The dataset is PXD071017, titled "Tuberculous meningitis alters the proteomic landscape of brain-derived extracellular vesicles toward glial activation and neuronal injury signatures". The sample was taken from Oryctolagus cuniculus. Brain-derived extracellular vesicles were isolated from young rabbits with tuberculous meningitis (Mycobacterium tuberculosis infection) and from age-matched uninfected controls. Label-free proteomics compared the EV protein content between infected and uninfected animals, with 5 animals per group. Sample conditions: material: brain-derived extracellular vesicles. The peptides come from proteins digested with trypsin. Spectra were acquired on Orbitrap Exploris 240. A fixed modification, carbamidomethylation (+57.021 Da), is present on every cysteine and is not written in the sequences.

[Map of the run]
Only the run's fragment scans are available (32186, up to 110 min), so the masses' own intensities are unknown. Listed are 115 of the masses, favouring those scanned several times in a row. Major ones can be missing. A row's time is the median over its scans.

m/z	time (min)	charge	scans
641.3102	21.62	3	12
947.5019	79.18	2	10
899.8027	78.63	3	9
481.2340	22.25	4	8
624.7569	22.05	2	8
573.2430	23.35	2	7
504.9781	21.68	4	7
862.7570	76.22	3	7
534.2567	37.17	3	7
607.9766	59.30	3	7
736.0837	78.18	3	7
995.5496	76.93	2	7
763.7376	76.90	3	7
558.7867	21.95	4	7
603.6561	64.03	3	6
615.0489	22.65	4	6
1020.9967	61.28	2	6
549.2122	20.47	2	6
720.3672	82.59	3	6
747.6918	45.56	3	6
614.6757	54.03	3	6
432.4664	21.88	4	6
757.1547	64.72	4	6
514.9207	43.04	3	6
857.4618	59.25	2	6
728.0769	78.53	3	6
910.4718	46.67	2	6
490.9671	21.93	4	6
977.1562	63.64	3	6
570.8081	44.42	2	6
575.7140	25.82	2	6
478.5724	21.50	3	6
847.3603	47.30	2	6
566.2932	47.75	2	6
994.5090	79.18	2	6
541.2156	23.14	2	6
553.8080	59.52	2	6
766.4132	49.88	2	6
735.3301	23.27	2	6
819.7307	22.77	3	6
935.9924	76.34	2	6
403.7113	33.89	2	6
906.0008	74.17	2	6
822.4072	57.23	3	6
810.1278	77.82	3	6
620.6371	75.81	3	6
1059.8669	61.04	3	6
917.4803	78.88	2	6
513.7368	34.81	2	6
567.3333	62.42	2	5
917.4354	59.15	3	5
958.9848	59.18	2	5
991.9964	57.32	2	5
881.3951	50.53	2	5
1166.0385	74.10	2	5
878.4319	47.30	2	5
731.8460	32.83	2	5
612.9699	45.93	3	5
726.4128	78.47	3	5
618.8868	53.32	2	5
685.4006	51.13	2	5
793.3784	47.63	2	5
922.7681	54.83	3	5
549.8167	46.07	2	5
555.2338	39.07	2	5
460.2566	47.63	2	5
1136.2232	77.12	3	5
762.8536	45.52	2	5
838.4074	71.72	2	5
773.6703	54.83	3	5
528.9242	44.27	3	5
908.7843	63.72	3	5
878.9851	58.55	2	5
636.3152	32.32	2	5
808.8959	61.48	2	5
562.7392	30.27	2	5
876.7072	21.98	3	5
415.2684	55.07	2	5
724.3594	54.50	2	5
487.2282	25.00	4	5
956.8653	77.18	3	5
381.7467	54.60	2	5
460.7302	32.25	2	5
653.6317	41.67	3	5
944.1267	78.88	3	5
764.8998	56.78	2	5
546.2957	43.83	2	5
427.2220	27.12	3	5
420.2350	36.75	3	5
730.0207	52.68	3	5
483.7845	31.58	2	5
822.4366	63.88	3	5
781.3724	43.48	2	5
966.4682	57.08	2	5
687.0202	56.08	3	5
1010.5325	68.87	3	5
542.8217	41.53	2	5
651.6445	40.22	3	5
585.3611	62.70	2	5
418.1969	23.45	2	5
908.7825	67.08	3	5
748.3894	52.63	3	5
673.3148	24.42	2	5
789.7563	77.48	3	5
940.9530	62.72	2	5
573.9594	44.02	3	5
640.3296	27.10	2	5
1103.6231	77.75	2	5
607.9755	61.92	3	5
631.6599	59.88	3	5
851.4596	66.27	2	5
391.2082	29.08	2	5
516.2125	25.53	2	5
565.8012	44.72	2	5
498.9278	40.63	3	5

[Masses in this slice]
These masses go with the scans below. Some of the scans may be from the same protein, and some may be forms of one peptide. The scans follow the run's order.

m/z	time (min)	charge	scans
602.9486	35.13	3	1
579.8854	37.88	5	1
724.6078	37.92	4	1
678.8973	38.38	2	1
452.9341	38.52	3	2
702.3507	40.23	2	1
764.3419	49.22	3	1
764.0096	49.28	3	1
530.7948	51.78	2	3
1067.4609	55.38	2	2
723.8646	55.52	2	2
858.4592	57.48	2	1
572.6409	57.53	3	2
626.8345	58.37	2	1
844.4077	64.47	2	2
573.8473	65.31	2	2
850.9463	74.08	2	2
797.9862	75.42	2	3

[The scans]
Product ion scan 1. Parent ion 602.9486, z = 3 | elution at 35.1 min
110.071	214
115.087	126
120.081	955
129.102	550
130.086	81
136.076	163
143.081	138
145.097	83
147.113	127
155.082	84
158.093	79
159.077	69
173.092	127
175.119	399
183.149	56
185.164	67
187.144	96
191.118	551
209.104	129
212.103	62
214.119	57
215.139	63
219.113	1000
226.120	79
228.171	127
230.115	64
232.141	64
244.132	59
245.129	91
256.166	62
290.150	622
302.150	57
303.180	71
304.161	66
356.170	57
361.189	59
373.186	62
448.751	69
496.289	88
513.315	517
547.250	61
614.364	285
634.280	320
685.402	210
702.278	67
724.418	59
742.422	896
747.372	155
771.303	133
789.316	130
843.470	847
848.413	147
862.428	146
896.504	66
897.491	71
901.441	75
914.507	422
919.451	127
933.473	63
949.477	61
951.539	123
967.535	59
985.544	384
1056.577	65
Assigned peaks:
175.119: y1
304.161: y2
547.250: y4
634.280: y5
747.372: y6
848.413: y7
919.451: y8
209.104: b2
356.170: b3
702.278: b7
789.316: b8
158.093: y1-NH3
901.441: y8-H2O
771.303: b8-H2O
110.071: immonium H
120.081: immonium F
Call: AHFGSSDSVATLSNEER (prob. 0.99)

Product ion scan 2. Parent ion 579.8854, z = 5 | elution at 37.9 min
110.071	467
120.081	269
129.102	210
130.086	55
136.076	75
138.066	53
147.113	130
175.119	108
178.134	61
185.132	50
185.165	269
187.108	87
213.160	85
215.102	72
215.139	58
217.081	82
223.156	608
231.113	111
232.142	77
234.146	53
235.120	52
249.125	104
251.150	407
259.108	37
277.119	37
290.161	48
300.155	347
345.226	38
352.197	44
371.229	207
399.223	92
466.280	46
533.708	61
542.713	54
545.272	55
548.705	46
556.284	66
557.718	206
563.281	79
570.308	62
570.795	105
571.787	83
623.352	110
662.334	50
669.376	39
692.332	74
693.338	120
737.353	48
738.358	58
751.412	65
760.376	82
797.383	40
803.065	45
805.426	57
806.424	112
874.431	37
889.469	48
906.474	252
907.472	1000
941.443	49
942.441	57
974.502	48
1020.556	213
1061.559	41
Assigned peaks:
147.113: y1
623.352: y5
751.412: y6
213.160: b2
129.102: y1-H2O
130.086: y1-NH3
371.229: y3-H2O
185.165: a2
110.071: immonium H
120.081: immonium F
Call: VIEFEDESSDKDARPVPETQPHLEK (prob. 0.60) or none of these (prob. 0.40)

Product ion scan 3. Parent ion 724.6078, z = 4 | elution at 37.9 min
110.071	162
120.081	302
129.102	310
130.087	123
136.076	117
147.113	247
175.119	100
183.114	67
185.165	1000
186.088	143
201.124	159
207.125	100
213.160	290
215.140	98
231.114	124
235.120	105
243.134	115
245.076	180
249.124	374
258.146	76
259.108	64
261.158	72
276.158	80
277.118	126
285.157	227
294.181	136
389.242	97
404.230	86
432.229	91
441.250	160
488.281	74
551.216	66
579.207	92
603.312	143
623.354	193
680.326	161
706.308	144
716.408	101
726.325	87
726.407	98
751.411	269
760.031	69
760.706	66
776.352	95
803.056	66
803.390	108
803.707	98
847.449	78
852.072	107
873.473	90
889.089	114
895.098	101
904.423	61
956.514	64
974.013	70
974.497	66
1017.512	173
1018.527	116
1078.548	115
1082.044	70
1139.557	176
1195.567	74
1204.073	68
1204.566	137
Assigned peaks:
147.113: y1
276.158: y2
389.242: y3
623.354: y5
751.411: y6
1078.548: y9
974.013: y17 2+
1017.512: y18 2+
1082.044: y19 2+
1139.557: y20 2+
760.031: y20 3+
1204.073: y21 2+
803.056: y21 3+
852.072: y22 3+
895.098: y23 3+
213.160: b2
129.102: y1-H2O
130.087: y1-NH3
258.146: y2-H2O
1195.567: y21-NH3 2+
185.165: a2
207.125: int PH-CO
215.140: int IE-CO
235.120: int PH
243.134: int IE
245.076: int ED
249.124: int EF-CO
259.108: int EF-H2O
277.118: int EF
294.181: int PVP
110.071: immonium H
120.081: immonium F
803.390: y21 3+ isotope
1204.566: y21 2+ isotope
Call: VIEFEDESSDKDARPVPETQPHLEK (prob. 0.99)

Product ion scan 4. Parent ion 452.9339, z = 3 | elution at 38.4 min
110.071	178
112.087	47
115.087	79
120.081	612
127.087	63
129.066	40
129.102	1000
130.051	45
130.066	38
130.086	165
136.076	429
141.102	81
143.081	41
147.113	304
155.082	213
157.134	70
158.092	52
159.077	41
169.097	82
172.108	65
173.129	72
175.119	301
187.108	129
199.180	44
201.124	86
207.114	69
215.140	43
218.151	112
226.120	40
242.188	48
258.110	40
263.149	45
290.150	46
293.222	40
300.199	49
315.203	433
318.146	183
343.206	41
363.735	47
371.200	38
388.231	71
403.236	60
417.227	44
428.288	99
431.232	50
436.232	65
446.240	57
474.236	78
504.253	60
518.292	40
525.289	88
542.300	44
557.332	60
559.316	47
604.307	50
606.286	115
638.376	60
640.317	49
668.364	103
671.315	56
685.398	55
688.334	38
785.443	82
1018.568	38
Assigned peaks:
147.113: y1
218.151: y2
315.203: y3
428.288: y4
557.332: y5
685.398: y6
1018.568: y9
242.188: b2
559.316: b5
129.102: y1-H2O
130.086: y1-NH3
201.124: y2-NH3
668.364: y6-NH3
542.300: b5-NH3
318.146: int PGY
431.232: int PGYL
446.240: int KPGY
688.334: int PGYLQE
136.076: immonium Y
Call: LKPGYLQELPAK (prob. 0.99)

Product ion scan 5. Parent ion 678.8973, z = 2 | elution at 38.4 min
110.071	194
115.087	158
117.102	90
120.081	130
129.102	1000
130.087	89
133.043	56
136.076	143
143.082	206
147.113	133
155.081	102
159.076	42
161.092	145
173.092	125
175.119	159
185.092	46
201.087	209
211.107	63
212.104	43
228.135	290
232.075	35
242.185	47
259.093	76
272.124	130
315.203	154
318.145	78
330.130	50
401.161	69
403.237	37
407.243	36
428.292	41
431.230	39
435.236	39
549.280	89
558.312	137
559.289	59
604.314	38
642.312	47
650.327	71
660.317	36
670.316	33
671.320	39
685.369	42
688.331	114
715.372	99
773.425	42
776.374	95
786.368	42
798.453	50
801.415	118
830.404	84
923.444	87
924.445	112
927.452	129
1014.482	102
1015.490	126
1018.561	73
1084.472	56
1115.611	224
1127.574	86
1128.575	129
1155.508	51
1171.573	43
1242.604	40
Same neutral mass as scan 4, at another charge and at about the same time. Recurring here: scan 4's b2, y1, y3, y4 and y9.
Assigned peaks:
147.113: y1
315.203: y3
428.292: y4
1018.561: y9
1115.611: y10
558.312: y10 2+
242.185: b2
129.102: y1-H2O
130.087: y1-NH3
136.076: immonium Y
Call: LKPGYLQELPAK (prob. 0.90)
Probably co-isolated: VQISPDSGGLPER (2+), giving y1 175.119, b2 228.135, y7 715.372, y8 830.404, y9 927.452, y10 1014.482, y11 1127.574

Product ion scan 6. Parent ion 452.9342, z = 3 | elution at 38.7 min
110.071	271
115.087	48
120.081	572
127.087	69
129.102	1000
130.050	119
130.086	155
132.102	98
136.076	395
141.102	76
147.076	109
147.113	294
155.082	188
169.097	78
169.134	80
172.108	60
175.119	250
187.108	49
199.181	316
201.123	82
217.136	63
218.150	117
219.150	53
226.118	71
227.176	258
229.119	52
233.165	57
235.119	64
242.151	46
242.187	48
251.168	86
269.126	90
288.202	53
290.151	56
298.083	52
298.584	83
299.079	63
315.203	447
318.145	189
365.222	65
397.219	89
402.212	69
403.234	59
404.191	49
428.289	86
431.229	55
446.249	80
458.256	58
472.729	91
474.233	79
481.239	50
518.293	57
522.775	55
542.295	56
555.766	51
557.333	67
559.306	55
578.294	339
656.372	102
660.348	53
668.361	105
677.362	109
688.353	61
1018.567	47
Same neutral mass as scan 5, in a different charge state and at about the same time. The peaks in common include scan 5's b2, y1, y3, y4 and y9.
Assigned peaks:
147.113: y1
218.150: y2
315.203: y3
428.289: y4
557.333: y5
1018.567: y9
242.187: b2
129.102: y1-H2O
130.086: y1-NH3
201.123: y2-NH3
668.361: y6-NH3
542.295: b5-NH3
318.145: int PGY
431.229: int PGYL
136.076: immonium Y
Call: LKPGYLQELPAK (prob. 0.99)

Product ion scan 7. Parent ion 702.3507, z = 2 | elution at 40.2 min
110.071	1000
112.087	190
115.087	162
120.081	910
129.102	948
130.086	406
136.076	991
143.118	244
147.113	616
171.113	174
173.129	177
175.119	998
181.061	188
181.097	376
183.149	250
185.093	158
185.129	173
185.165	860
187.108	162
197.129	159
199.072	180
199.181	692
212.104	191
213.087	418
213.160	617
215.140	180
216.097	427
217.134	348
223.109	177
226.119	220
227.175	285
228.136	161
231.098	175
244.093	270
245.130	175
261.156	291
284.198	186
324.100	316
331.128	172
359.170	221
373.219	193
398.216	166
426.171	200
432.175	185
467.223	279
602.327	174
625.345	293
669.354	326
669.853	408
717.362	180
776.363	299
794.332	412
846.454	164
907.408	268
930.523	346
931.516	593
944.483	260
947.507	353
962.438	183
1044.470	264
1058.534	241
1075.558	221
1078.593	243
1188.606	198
Assigned peaks:
147.113: y1
261.156: y2
602.327: y6
717.362: y7
944.483: y9
1188.606: y11
216.097: b2
129.102: y1-H2O
130.086: y1-NH3
199.072: b2-NH3
120.081: immonium F
Call: SQPFNLDAAQANK (prob. 0.99)

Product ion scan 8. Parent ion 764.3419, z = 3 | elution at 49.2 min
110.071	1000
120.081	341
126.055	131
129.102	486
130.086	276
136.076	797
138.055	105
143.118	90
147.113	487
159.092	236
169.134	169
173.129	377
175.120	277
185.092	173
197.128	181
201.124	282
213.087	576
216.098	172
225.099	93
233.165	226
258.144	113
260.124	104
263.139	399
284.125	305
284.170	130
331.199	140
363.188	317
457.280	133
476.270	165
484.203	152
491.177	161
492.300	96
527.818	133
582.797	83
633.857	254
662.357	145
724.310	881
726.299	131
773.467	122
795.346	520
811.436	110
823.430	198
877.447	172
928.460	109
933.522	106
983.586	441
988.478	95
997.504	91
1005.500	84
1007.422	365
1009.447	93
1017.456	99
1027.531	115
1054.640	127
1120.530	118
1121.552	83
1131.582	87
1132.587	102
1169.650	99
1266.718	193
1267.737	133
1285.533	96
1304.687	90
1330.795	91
Assigned peaks:
147.113: y1
363.188: y3
476.270: y4
662.357: y5
877.447: y7
1005.500: y8
1120.530: y9
724.310: b6
795.346: b7
1007.422: b9
1285.533: b11
129.102: y1-H2O
130.086: y1-NH3
258.144: y2-H2O
988.478: y8-NH3
284.125: int DAP
491.177: int PDYD
136.076: immonium Y
159.092: immonium W
Call: RYTMGDAPDYDQSQWLSEK isolated at M+1 (prob. 0.99)

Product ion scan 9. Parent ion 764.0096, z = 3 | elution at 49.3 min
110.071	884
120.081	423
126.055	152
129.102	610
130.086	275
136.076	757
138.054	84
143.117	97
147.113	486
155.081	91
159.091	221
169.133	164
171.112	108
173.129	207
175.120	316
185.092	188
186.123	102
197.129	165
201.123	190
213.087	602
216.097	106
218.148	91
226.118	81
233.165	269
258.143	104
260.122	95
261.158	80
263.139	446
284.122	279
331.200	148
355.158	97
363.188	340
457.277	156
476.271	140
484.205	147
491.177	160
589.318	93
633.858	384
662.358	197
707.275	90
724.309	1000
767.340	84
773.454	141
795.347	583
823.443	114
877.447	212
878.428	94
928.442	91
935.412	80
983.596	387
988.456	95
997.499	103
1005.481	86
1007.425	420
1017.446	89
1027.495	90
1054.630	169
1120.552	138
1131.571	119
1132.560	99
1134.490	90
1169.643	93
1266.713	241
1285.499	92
Assigned peaks:
147.113: y1
363.188: y3
476.271: y4
662.358: y5
877.447: y7
1005.481: y8
935.412: y16 2+
724.309: b6
795.347: b7
1007.425: b9
1285.499: b11
129.102: y1-H2O
130.086: y1-NH3
258.143: y2-H2O
988.456: y8-NH3
707.275: b6-NH3
284.122: int DAP
491.177: int PDYD
136.076: immonium Y
159.091: immonium W
Call: RYTMGDAPDYDQSQWLSEK (prob. 0.99)

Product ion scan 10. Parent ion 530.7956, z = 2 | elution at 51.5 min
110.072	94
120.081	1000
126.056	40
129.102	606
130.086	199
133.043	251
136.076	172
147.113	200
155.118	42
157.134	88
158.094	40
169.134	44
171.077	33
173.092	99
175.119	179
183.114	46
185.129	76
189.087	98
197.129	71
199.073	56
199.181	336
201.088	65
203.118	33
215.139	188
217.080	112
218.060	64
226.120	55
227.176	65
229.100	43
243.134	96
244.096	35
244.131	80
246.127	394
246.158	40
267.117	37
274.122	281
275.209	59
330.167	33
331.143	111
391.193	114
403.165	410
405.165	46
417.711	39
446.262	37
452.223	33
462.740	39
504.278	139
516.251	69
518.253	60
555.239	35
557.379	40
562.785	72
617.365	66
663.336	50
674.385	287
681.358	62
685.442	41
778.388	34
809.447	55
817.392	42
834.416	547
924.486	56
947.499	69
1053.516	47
Assigned peaks:
175.119: y1
391.193: y3
504.278: y4
617.365: y5
674.385: y6
834.416: y7
417.711: y7 2+
947.499: y8
227.176: b2
158.094: y1-NH3
244.131: y4-NH3 2+
817.392: y7-NH3
199.181: a2
330.167: int LSE
331.143: int LCG
133.043: immonium C(cam)
Call: LLCGLLSER (prob. 0.99)
Probably co-isolated: CLELFSELAEDKENYKK (4+), giving y1 147.113, b2 274.122, y2 275.209, b3 403.165, b4 516.251, y5 681.358, y7 924.486, y8 1053.516

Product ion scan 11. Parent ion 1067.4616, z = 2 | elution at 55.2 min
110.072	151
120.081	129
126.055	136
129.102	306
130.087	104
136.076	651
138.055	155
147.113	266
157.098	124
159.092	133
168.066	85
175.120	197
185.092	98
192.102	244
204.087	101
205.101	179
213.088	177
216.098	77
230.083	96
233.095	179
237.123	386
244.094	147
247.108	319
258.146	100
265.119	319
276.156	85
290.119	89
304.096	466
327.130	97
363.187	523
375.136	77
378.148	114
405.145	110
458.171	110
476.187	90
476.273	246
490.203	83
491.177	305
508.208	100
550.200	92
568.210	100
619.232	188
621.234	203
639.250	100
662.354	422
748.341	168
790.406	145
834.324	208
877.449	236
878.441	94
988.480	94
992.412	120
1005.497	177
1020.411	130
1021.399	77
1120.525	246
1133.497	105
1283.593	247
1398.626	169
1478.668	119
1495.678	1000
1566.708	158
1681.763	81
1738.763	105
Compared with scan 9, the neutral mass is about 156.10 Da lighter. Shared peaks include scan 9's y1, y3, y4, y5, y7 and y8. Shifted by that mass: that scan's b6 to 568.210 (b5 here), b7 to 639.250 (b6 here).
Assigned peaks:
147.113: y1
276.156: y2
363.187: y3
476.273: y4
662.354: y5
790.406: y6
877.449: y7
1005.497: y8
1120.525: y9
1283.593: y10
1398.626: y11
1495.678: y12
748.341: y12 2+
1566.708: y13
1681.763: y14
1738.763: y15
265.119: b2
568.210: b5
639.250: b6
129.102: y1-H2O
130.087: y1-NH3
258.146: y2-H2O
988.480: y8-NH3
1478.668: y12-NH3
247.108: b2-H2O
378.148: b3-H2O
550.200: b5-H2O
621.234: b6-H2O
237.123: a2
185.092: int PD-CO
205.101: int TM-CO
213.088: int PD
216.098: int QS
233.095: int TM
244.094: int DQ
290.119: int TMG
304.096: int MGD
375.136: int MGDA
405.145: int TMGD
491.177: int PDYD
136.076: immonium Y
159.092: immonium W
Call: YTMGDAPDYDQSQWLSEK (prob. 0.99)

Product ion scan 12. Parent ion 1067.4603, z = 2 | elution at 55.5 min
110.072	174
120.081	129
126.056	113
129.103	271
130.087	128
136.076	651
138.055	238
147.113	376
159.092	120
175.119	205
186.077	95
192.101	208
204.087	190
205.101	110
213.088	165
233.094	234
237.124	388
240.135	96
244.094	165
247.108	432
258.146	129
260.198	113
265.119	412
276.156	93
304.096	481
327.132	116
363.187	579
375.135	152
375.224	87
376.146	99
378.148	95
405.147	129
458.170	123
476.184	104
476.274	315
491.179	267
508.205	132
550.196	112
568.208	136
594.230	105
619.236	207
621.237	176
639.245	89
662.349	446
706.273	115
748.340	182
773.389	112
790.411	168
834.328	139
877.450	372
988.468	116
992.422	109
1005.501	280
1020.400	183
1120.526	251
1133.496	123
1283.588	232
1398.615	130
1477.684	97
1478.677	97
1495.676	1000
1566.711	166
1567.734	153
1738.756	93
Same precursor as scan 11 and at about the same time. The peaks in common include scan 11's y8, y9, y10, y11, y12, y12 2+, y13 and y15.
Assigned peaks:
147.113: y1
276.156: y2
363.187: y3
476.274: y4
662.349: y5
790.411: y6
877.450: y7
1005.501: y8
1120.526: y9
1283.588: y10
1398.615: y11
1495.676: y12
748.340: y12 2+
1566.711: y13
1738.756: y15
265.119: b2
568.208: b5
639.245: b6
129.103: y1-H2O
130.087: y1-NH3
258.146: y2-H2O
773.389: y6-NH3
988.468: y8-NH3
247.108: b2-H2O
378.148: b3-H2O
550.196: b5-H2O
621.237: b6-H2O
237.124: a2
205.101: int TM-CO
213.088: int PD
233.094: int TM
244.094: int DQ
304.096: int MGD
375.135: int MGDA
405.147: int TMGD
491.179: int PDYD
619.236: int PDYDQ
706.273: int PDYDQS
136.076: immonium Y
159.092: immonium W
Call: YTMGDAPDYDQSQWLSEK (prob. 0.99)

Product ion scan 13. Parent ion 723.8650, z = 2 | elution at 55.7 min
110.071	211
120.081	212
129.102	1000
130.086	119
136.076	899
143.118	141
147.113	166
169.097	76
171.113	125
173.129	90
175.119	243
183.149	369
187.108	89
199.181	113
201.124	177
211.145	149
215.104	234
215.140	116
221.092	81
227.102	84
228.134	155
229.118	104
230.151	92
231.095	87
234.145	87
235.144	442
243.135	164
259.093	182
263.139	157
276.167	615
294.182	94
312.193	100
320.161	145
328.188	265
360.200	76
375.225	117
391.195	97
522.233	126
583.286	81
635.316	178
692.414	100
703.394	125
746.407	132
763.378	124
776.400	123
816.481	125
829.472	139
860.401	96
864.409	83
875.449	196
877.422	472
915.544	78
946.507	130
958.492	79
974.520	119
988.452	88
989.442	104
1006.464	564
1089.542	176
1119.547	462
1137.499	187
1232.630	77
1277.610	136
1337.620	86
Assigned peaks:
175.119: y1
276.167: y2
391.195: y3
522.233: y4
635.316: y5
763.378: y6
877.422: y7
1006.464: y8
1119.547: y9
1232.630: y10
215.104: b2
328.188: b3
860.401: y7-NH3
988.452: y8-H2O
989.442: y8-NH3
187.108: a2
Call: VDILENQLMDTR (prob. 0.99)
Probably co-isolated: VAGMDVELTVEER (2+), giving b2 171.113, b3 228.134, y6 746.407, y7 875.449, y8 974.520, y9 1089.542, y11 1277.610

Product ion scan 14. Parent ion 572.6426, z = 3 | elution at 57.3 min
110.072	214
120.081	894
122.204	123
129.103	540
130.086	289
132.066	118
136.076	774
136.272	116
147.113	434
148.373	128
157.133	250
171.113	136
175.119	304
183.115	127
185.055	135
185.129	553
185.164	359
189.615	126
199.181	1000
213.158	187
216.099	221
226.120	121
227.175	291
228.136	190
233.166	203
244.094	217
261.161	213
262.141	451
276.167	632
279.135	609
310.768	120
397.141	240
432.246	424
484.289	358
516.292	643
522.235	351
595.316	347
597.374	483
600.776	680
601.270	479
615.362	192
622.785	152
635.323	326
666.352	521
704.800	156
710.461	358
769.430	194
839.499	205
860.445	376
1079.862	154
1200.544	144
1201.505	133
Compared with scan 13, this peptide measures about 269.19 Da heavier. Recurring here: scan 13's y1, y2, y4 and y5. Moved by the same mass: scan 13's b2 to 484.289 (b4 here), b3 to 597.374 (b5 here).
Assigned peaks:
175.119: y1
276.167: y2
522.235: y4
635.323: y5
484.289: b4
597.374: b5
710.461: b6
839.499: b7
Call: IRVDILENQLMDTR (prob. 0.99)

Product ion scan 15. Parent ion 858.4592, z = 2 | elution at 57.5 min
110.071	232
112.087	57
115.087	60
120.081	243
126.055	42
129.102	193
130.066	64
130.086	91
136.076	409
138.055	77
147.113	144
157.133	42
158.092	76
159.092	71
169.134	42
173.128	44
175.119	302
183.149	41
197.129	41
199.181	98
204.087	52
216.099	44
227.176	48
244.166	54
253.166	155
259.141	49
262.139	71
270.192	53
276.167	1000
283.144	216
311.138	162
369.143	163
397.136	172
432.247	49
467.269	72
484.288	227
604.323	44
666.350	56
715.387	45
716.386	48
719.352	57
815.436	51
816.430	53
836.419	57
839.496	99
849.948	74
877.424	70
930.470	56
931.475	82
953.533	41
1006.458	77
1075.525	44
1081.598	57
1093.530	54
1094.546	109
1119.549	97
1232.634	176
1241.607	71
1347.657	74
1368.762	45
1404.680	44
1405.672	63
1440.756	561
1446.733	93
The same neutral mass as scan 14, at another charge and at about the same time. Shared peaks include that scan's b4, b7, y1 and y2.
Assigned peaks:
175.119: y1
276.167: y2
877.424: y7
1006.458: y8
1119.549: y9
1232.634: y10
1347.657: y11
1446.733: y12
270.192: b2
484.288: b4
839.496: b7
953.533: b8
1081.598: b9
1440.756: b12
158.092: y1-NH3
259.141: y2-NH3
253.166: b2-NH3
467.269: b4-NH3
849.948: prec-NH3 2+
199.181: int IL-CO
227.176: int IL
112.087: immonium R-NH3
Call: IRVDILENQLMDTR (prob. 0.99)

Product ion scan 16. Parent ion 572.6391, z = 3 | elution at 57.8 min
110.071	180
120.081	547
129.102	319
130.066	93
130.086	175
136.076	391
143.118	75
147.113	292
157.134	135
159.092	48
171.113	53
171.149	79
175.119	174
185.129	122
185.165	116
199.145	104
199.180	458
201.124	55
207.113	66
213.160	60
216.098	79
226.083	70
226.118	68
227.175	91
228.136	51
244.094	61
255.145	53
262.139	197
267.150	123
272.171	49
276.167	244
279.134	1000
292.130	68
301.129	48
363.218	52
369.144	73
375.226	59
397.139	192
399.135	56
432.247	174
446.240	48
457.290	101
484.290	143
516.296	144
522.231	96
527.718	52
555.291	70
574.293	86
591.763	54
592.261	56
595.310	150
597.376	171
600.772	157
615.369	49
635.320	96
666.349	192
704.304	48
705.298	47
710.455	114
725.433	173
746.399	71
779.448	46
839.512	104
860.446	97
The same neutral mass as scan 15, in a different charge state and at about the same time. Recurring here: scan 15's b4, b7, y1 and y2.
Assigned peaks:
175.119: y1
276.167: y2
522.231: y4
635.320: y5
484.290: b4
597.376: b5
710.455: b6
839.512: b7
Call: IRVDILENQLMDTR (prob. 0.90)

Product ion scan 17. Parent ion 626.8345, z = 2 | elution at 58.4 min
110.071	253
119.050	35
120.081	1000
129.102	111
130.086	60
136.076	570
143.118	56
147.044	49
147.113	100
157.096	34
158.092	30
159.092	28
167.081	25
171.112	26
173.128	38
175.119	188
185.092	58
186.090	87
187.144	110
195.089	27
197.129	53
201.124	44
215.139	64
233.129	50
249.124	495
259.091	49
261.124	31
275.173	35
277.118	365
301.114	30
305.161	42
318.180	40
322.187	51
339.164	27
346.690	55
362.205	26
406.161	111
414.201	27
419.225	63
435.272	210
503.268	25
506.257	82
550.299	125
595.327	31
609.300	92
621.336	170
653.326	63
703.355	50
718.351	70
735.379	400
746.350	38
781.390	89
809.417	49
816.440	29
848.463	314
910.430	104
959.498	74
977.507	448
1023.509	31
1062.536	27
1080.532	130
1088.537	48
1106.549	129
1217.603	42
Assigned peaks:
147.113: y1
816.440: y8
550.299: b5
621.336: b6
346.690: b7 2+
1106.549: b11
129.102: y1-H2O
130.086: y1-NH3
1088.537: b11-H2O
201.124: a2
110.071: immonium H
Call: DLAHLAAEVEGK (prob. 0.55) or none of these (prob. 0.45)
Probably co-isolated: YPSLSLHGIEGAFSGSGAK (3+), giving b2 261.124, y3 275.173, y4 362.205, y5 419.225, y6 506.257, y7 653.326, y10 910.430, y11 1023.509, y12 1080.532

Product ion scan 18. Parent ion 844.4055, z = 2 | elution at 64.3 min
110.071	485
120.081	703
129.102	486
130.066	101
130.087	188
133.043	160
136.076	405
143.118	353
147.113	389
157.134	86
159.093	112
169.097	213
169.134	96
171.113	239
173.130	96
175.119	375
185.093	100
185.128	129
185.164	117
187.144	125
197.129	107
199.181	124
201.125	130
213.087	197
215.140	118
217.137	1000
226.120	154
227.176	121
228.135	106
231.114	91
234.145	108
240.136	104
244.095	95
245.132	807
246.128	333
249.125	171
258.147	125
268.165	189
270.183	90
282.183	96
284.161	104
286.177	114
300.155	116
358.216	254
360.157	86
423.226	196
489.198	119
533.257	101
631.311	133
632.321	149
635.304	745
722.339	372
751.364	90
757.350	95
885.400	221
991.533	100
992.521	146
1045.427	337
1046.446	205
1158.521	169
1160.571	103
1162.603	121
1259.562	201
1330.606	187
Assigned peaks:
147.113: y1
423.226: y3
635.304: y5
722.339: y6
885.400: y7
1045.427: y8
1158.521: y9
1259.562: y10
1330.606: y11
245.132: b2
358.216: b3
129.102: y1-H2O
130.087: y1-NH3
258.147: y2-H2O
217.137: a2
157.134: int LA-CO
185.093: int SP
185.128: int LA
187.144: int TL-CO
197.129: int TL-H2O
199.181: int LL-CO
213.087: int PD
215.140: int TL
227.176: int LL
268.165: int LAT-H2O
286.177: int LAT
360.157: int PDF
489.198: int PDFE
120.081: immonium F
133.043: immonium C(cam)
136.076: immonium Y
Call: MLLATLCYSPDFEK (prob. 0.99)

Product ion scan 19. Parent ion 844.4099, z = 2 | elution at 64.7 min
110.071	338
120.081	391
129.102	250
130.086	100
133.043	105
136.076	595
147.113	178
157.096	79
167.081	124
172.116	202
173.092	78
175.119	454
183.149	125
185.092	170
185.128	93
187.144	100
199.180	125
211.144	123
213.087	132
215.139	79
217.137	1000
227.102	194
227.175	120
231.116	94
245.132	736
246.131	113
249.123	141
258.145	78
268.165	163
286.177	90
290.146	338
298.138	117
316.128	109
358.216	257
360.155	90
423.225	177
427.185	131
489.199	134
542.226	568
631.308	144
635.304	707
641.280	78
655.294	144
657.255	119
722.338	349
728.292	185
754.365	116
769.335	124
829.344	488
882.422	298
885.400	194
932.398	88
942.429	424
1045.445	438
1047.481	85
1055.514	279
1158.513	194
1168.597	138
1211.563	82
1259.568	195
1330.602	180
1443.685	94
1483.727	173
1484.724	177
The same precursor as scan 18 and at about the same time. Shared peaks include that scan's y1, y3, y5, y6, y7, y9, y10 and y11.
Assigned peaks:
147.113: y1
423.225: y3
635.304: y5
722.338: y6
885.400: y7
1158.513: y9
1259.568: y10
1330.602: y11
1443.685: y12
245.132: b2
358.216: b3
129.102: y1-H2O
130.086: y1-NH3
258.145: y2-H2O
217.137: a2
157.096: int SP-CO
167.081: int SP-H2O
173.092: int AT
185.092: int SP
185.128: int LA
187.144: int TL-CO
199.180: int LL-CO
213.087: int PD
215.139: int TL
227.175: int LL
268.165: int LAT-H2O
286.177: int LAT
360.155: int PDF
489.199: int PDFE
120.081: immonium F
133.043: immonium C(cam)
136.076: immonium Y
Call: MLLATLCYSPDFEK (prob. 0.99)
Probably co-isolated: LPEAEDVQYPSMLLLTADHDDR (3+), giving y1 175.119, b2 211.144, y2 290.146, b6 655.294, y5 657.255, y6 728.292, b7 754.365, y7 829.344, b8 882.422, y8 942.429, y9 1055.514, y10 1168.597, y13 1483.727

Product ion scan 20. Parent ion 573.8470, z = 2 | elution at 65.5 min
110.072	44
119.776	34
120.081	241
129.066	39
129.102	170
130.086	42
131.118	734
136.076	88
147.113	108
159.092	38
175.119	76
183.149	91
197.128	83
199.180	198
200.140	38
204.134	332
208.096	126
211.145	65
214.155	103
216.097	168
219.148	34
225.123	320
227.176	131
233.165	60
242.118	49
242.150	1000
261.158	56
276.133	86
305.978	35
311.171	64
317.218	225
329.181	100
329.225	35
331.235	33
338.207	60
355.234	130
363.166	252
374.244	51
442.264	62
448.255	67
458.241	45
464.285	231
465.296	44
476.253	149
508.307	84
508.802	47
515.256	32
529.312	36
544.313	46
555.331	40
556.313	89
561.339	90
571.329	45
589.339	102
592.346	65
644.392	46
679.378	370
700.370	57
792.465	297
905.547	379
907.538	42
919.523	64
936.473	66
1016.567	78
Assigned peaks:
147.113: y1
204.134: y2
317.218: y3
464.285: y4
592.346: y5
679.378: y6
792.465: y7
905.547: y8
242.150: b2
355.234: b3
129.102: y1-H2O
130.086: y1-NH3
225.123: b2-NH3
338.207: b3-NH3
214.155: a2
199.180: int LL-CO
216.097: int SQ
227.176: int LL
233.165: int FL-CO
261.158: int FL
276.133: int QF
311.171: int LSQ-H2O
329.181: int LSQ
363.166: int SQF
442.264: int QLLS
476.253: int LSQF
120.081: immonium F
Call: LQLLSQFLGK (prob. 0.99)

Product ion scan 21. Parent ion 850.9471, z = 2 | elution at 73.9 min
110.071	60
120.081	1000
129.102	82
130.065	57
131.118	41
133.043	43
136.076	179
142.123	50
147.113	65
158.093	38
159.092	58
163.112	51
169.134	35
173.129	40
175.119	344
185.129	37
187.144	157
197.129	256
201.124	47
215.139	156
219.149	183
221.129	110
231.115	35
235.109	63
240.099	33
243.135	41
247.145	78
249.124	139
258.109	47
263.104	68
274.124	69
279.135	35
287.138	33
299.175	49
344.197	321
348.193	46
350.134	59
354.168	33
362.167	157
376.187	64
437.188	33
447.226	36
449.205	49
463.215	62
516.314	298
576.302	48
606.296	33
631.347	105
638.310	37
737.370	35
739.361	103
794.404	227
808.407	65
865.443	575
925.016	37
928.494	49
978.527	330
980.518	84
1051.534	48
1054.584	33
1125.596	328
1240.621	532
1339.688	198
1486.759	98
Assigned peaks:
175.119: y1
516.314: y4
631.347: y5
794.404: y6
865.443: y7
978.527: y8
1125.596: y9
1240.621: y10
1339.688: y11
1486.759: y12
215.139: b2
576.302: b5
158.093: y1-NH3
287.138: y2-NH3
197.129: b2-H2O
344.197: b3-H2O
187.144: a2
185.129: int IA
219.149: int FV-CO
221.129: int TF-CO
235.109: int AY
243.135: int IE
247.145: int FV
249.124: int TF
263.104: int DF
348.193: int TFV
350.134: int AYD
376.187: int DFI
447.226: int DFIA
449.205: int AYDV
120.081: immonium F
136.076: immonium Y
Call: ITFVDFIAYDVIER (prob. 0.99)

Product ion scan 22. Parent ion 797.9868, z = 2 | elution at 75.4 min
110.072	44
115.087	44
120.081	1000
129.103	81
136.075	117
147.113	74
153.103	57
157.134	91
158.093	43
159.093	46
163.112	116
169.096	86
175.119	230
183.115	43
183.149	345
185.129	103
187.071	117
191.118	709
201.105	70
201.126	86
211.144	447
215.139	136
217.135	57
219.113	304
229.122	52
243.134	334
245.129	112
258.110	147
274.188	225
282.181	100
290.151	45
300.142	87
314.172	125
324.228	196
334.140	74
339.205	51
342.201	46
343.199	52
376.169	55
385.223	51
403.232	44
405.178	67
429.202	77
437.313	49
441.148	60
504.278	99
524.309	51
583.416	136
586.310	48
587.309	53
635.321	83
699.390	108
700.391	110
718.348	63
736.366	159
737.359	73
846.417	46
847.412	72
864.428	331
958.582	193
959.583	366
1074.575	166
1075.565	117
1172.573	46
Assigned peaks:
147.113: y1
583.416: y5
958.582: y8
243.134: b2
314.172: b3
524.309: b5
129.103: y1-H2O
215.139: a2
282.181: int APL
324.228: int PLI
376.169: int PFM
437.313: int PLLI
586.310: int PFMPL
699.390: int PLIPFM
120.081: immonium F
Call: LEAPLIPFMPLLIK (prob. 0.90)

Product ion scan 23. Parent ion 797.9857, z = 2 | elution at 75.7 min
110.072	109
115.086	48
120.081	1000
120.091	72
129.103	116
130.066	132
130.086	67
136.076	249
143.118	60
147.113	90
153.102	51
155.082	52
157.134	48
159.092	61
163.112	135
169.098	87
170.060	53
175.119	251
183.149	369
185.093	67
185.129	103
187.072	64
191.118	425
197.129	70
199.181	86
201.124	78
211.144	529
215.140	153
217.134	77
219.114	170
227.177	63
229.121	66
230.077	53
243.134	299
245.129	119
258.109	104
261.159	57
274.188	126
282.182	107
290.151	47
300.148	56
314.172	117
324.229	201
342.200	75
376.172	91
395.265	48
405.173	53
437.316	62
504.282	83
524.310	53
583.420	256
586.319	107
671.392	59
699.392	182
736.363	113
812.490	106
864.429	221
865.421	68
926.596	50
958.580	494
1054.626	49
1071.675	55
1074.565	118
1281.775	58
Same precursor as scan 22 and at about the same time. The peaks in common include scan 22's b2, b3, b5, y1, y5 and y8.
Assigned peaks:
147.113: y1
583.420: y5
958.580: y8
1071.675: y9
243.134: b2
314.172: b3
524.310: b5
129.103: y1-H2O
130.086: y1-NH3
1054.626: y9-NH3
215.140: a2
282.182: int APL
324.229: int PLI
376.172: int PFM
395.265: int APLI
437.316: int PLLI
699.392: int PLIPFM
120.081: immonium F
Call: LEAPLIPFMPLLIK (prob. 0.90)

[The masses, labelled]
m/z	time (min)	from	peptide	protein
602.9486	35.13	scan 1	AHFGSSDSVATLSNEER	FAM169A
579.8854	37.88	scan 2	VIEFEDESSDKDARPVPETQPHLEK (uncertain)	FAM169A, if the peptide is right
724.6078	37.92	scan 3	VIEFEDESSDKDARPVPETQPHLEK	FAM169A
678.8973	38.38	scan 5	LKPGYLQELPAK	GSTM2
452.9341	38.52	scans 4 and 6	LKPGYLQELPAK	GSTM2
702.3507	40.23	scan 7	SQPFNLDAAQANK	RAPGEF4
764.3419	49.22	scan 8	RYTMGDAPDYDQSQWLSEK isolated at M+1	GSTM2
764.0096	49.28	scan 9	RYTMGDAPDYDQSQWLSEK	GSTM2
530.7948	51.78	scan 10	LLCGLLSER	MIF
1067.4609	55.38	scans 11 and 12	YTMGDAPDYDQSQWLSEK	GSTM2
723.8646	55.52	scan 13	VDILENQLMDTR	GSTM2
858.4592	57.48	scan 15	IRVDILENQLMDTR	GSTM2
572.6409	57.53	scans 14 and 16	IRVDILENQLMDTR	GSTM2
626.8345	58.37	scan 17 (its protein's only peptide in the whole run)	DLAHLAAEVEGK (uncertain)	TRIM39, if the peptide is right (rests on one peptide)
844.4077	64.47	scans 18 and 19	MLLATLCYSPDFEK	GSTM2
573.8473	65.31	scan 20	LQLLSQFLGK	GSTM2
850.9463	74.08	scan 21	ITFVDFIAYDVIER	GSTM2
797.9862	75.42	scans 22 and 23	LEAPLIPFMPLLIK	RAPGEF4

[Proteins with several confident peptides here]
- Scans 1 and 3: 2 peptides of Family with sequence similarity 169 member A (FAM169A, G1SR73). These scans cover residues 390-414 and 521-537 of its 669 residues. Scan 2 may belong here too.
- Scans 4, 5, 6, 8, 9, 11, 12, 13, 14, 15, 16, 18, 19, 20 and 21: 8 peptides of Glutathione S-transferase (GSTM2, G1TNI4). These scans cover residues 32-50, 95-144 and 153-166 of its 218 residues.
- Scans 7, 22 and 23: 2 peptides of Rap guanine nucleotide exchange factor 4 (RAPGEF4, G1T8L6). These scans cover residues 916-929 and 966-978 of its 1011 residues.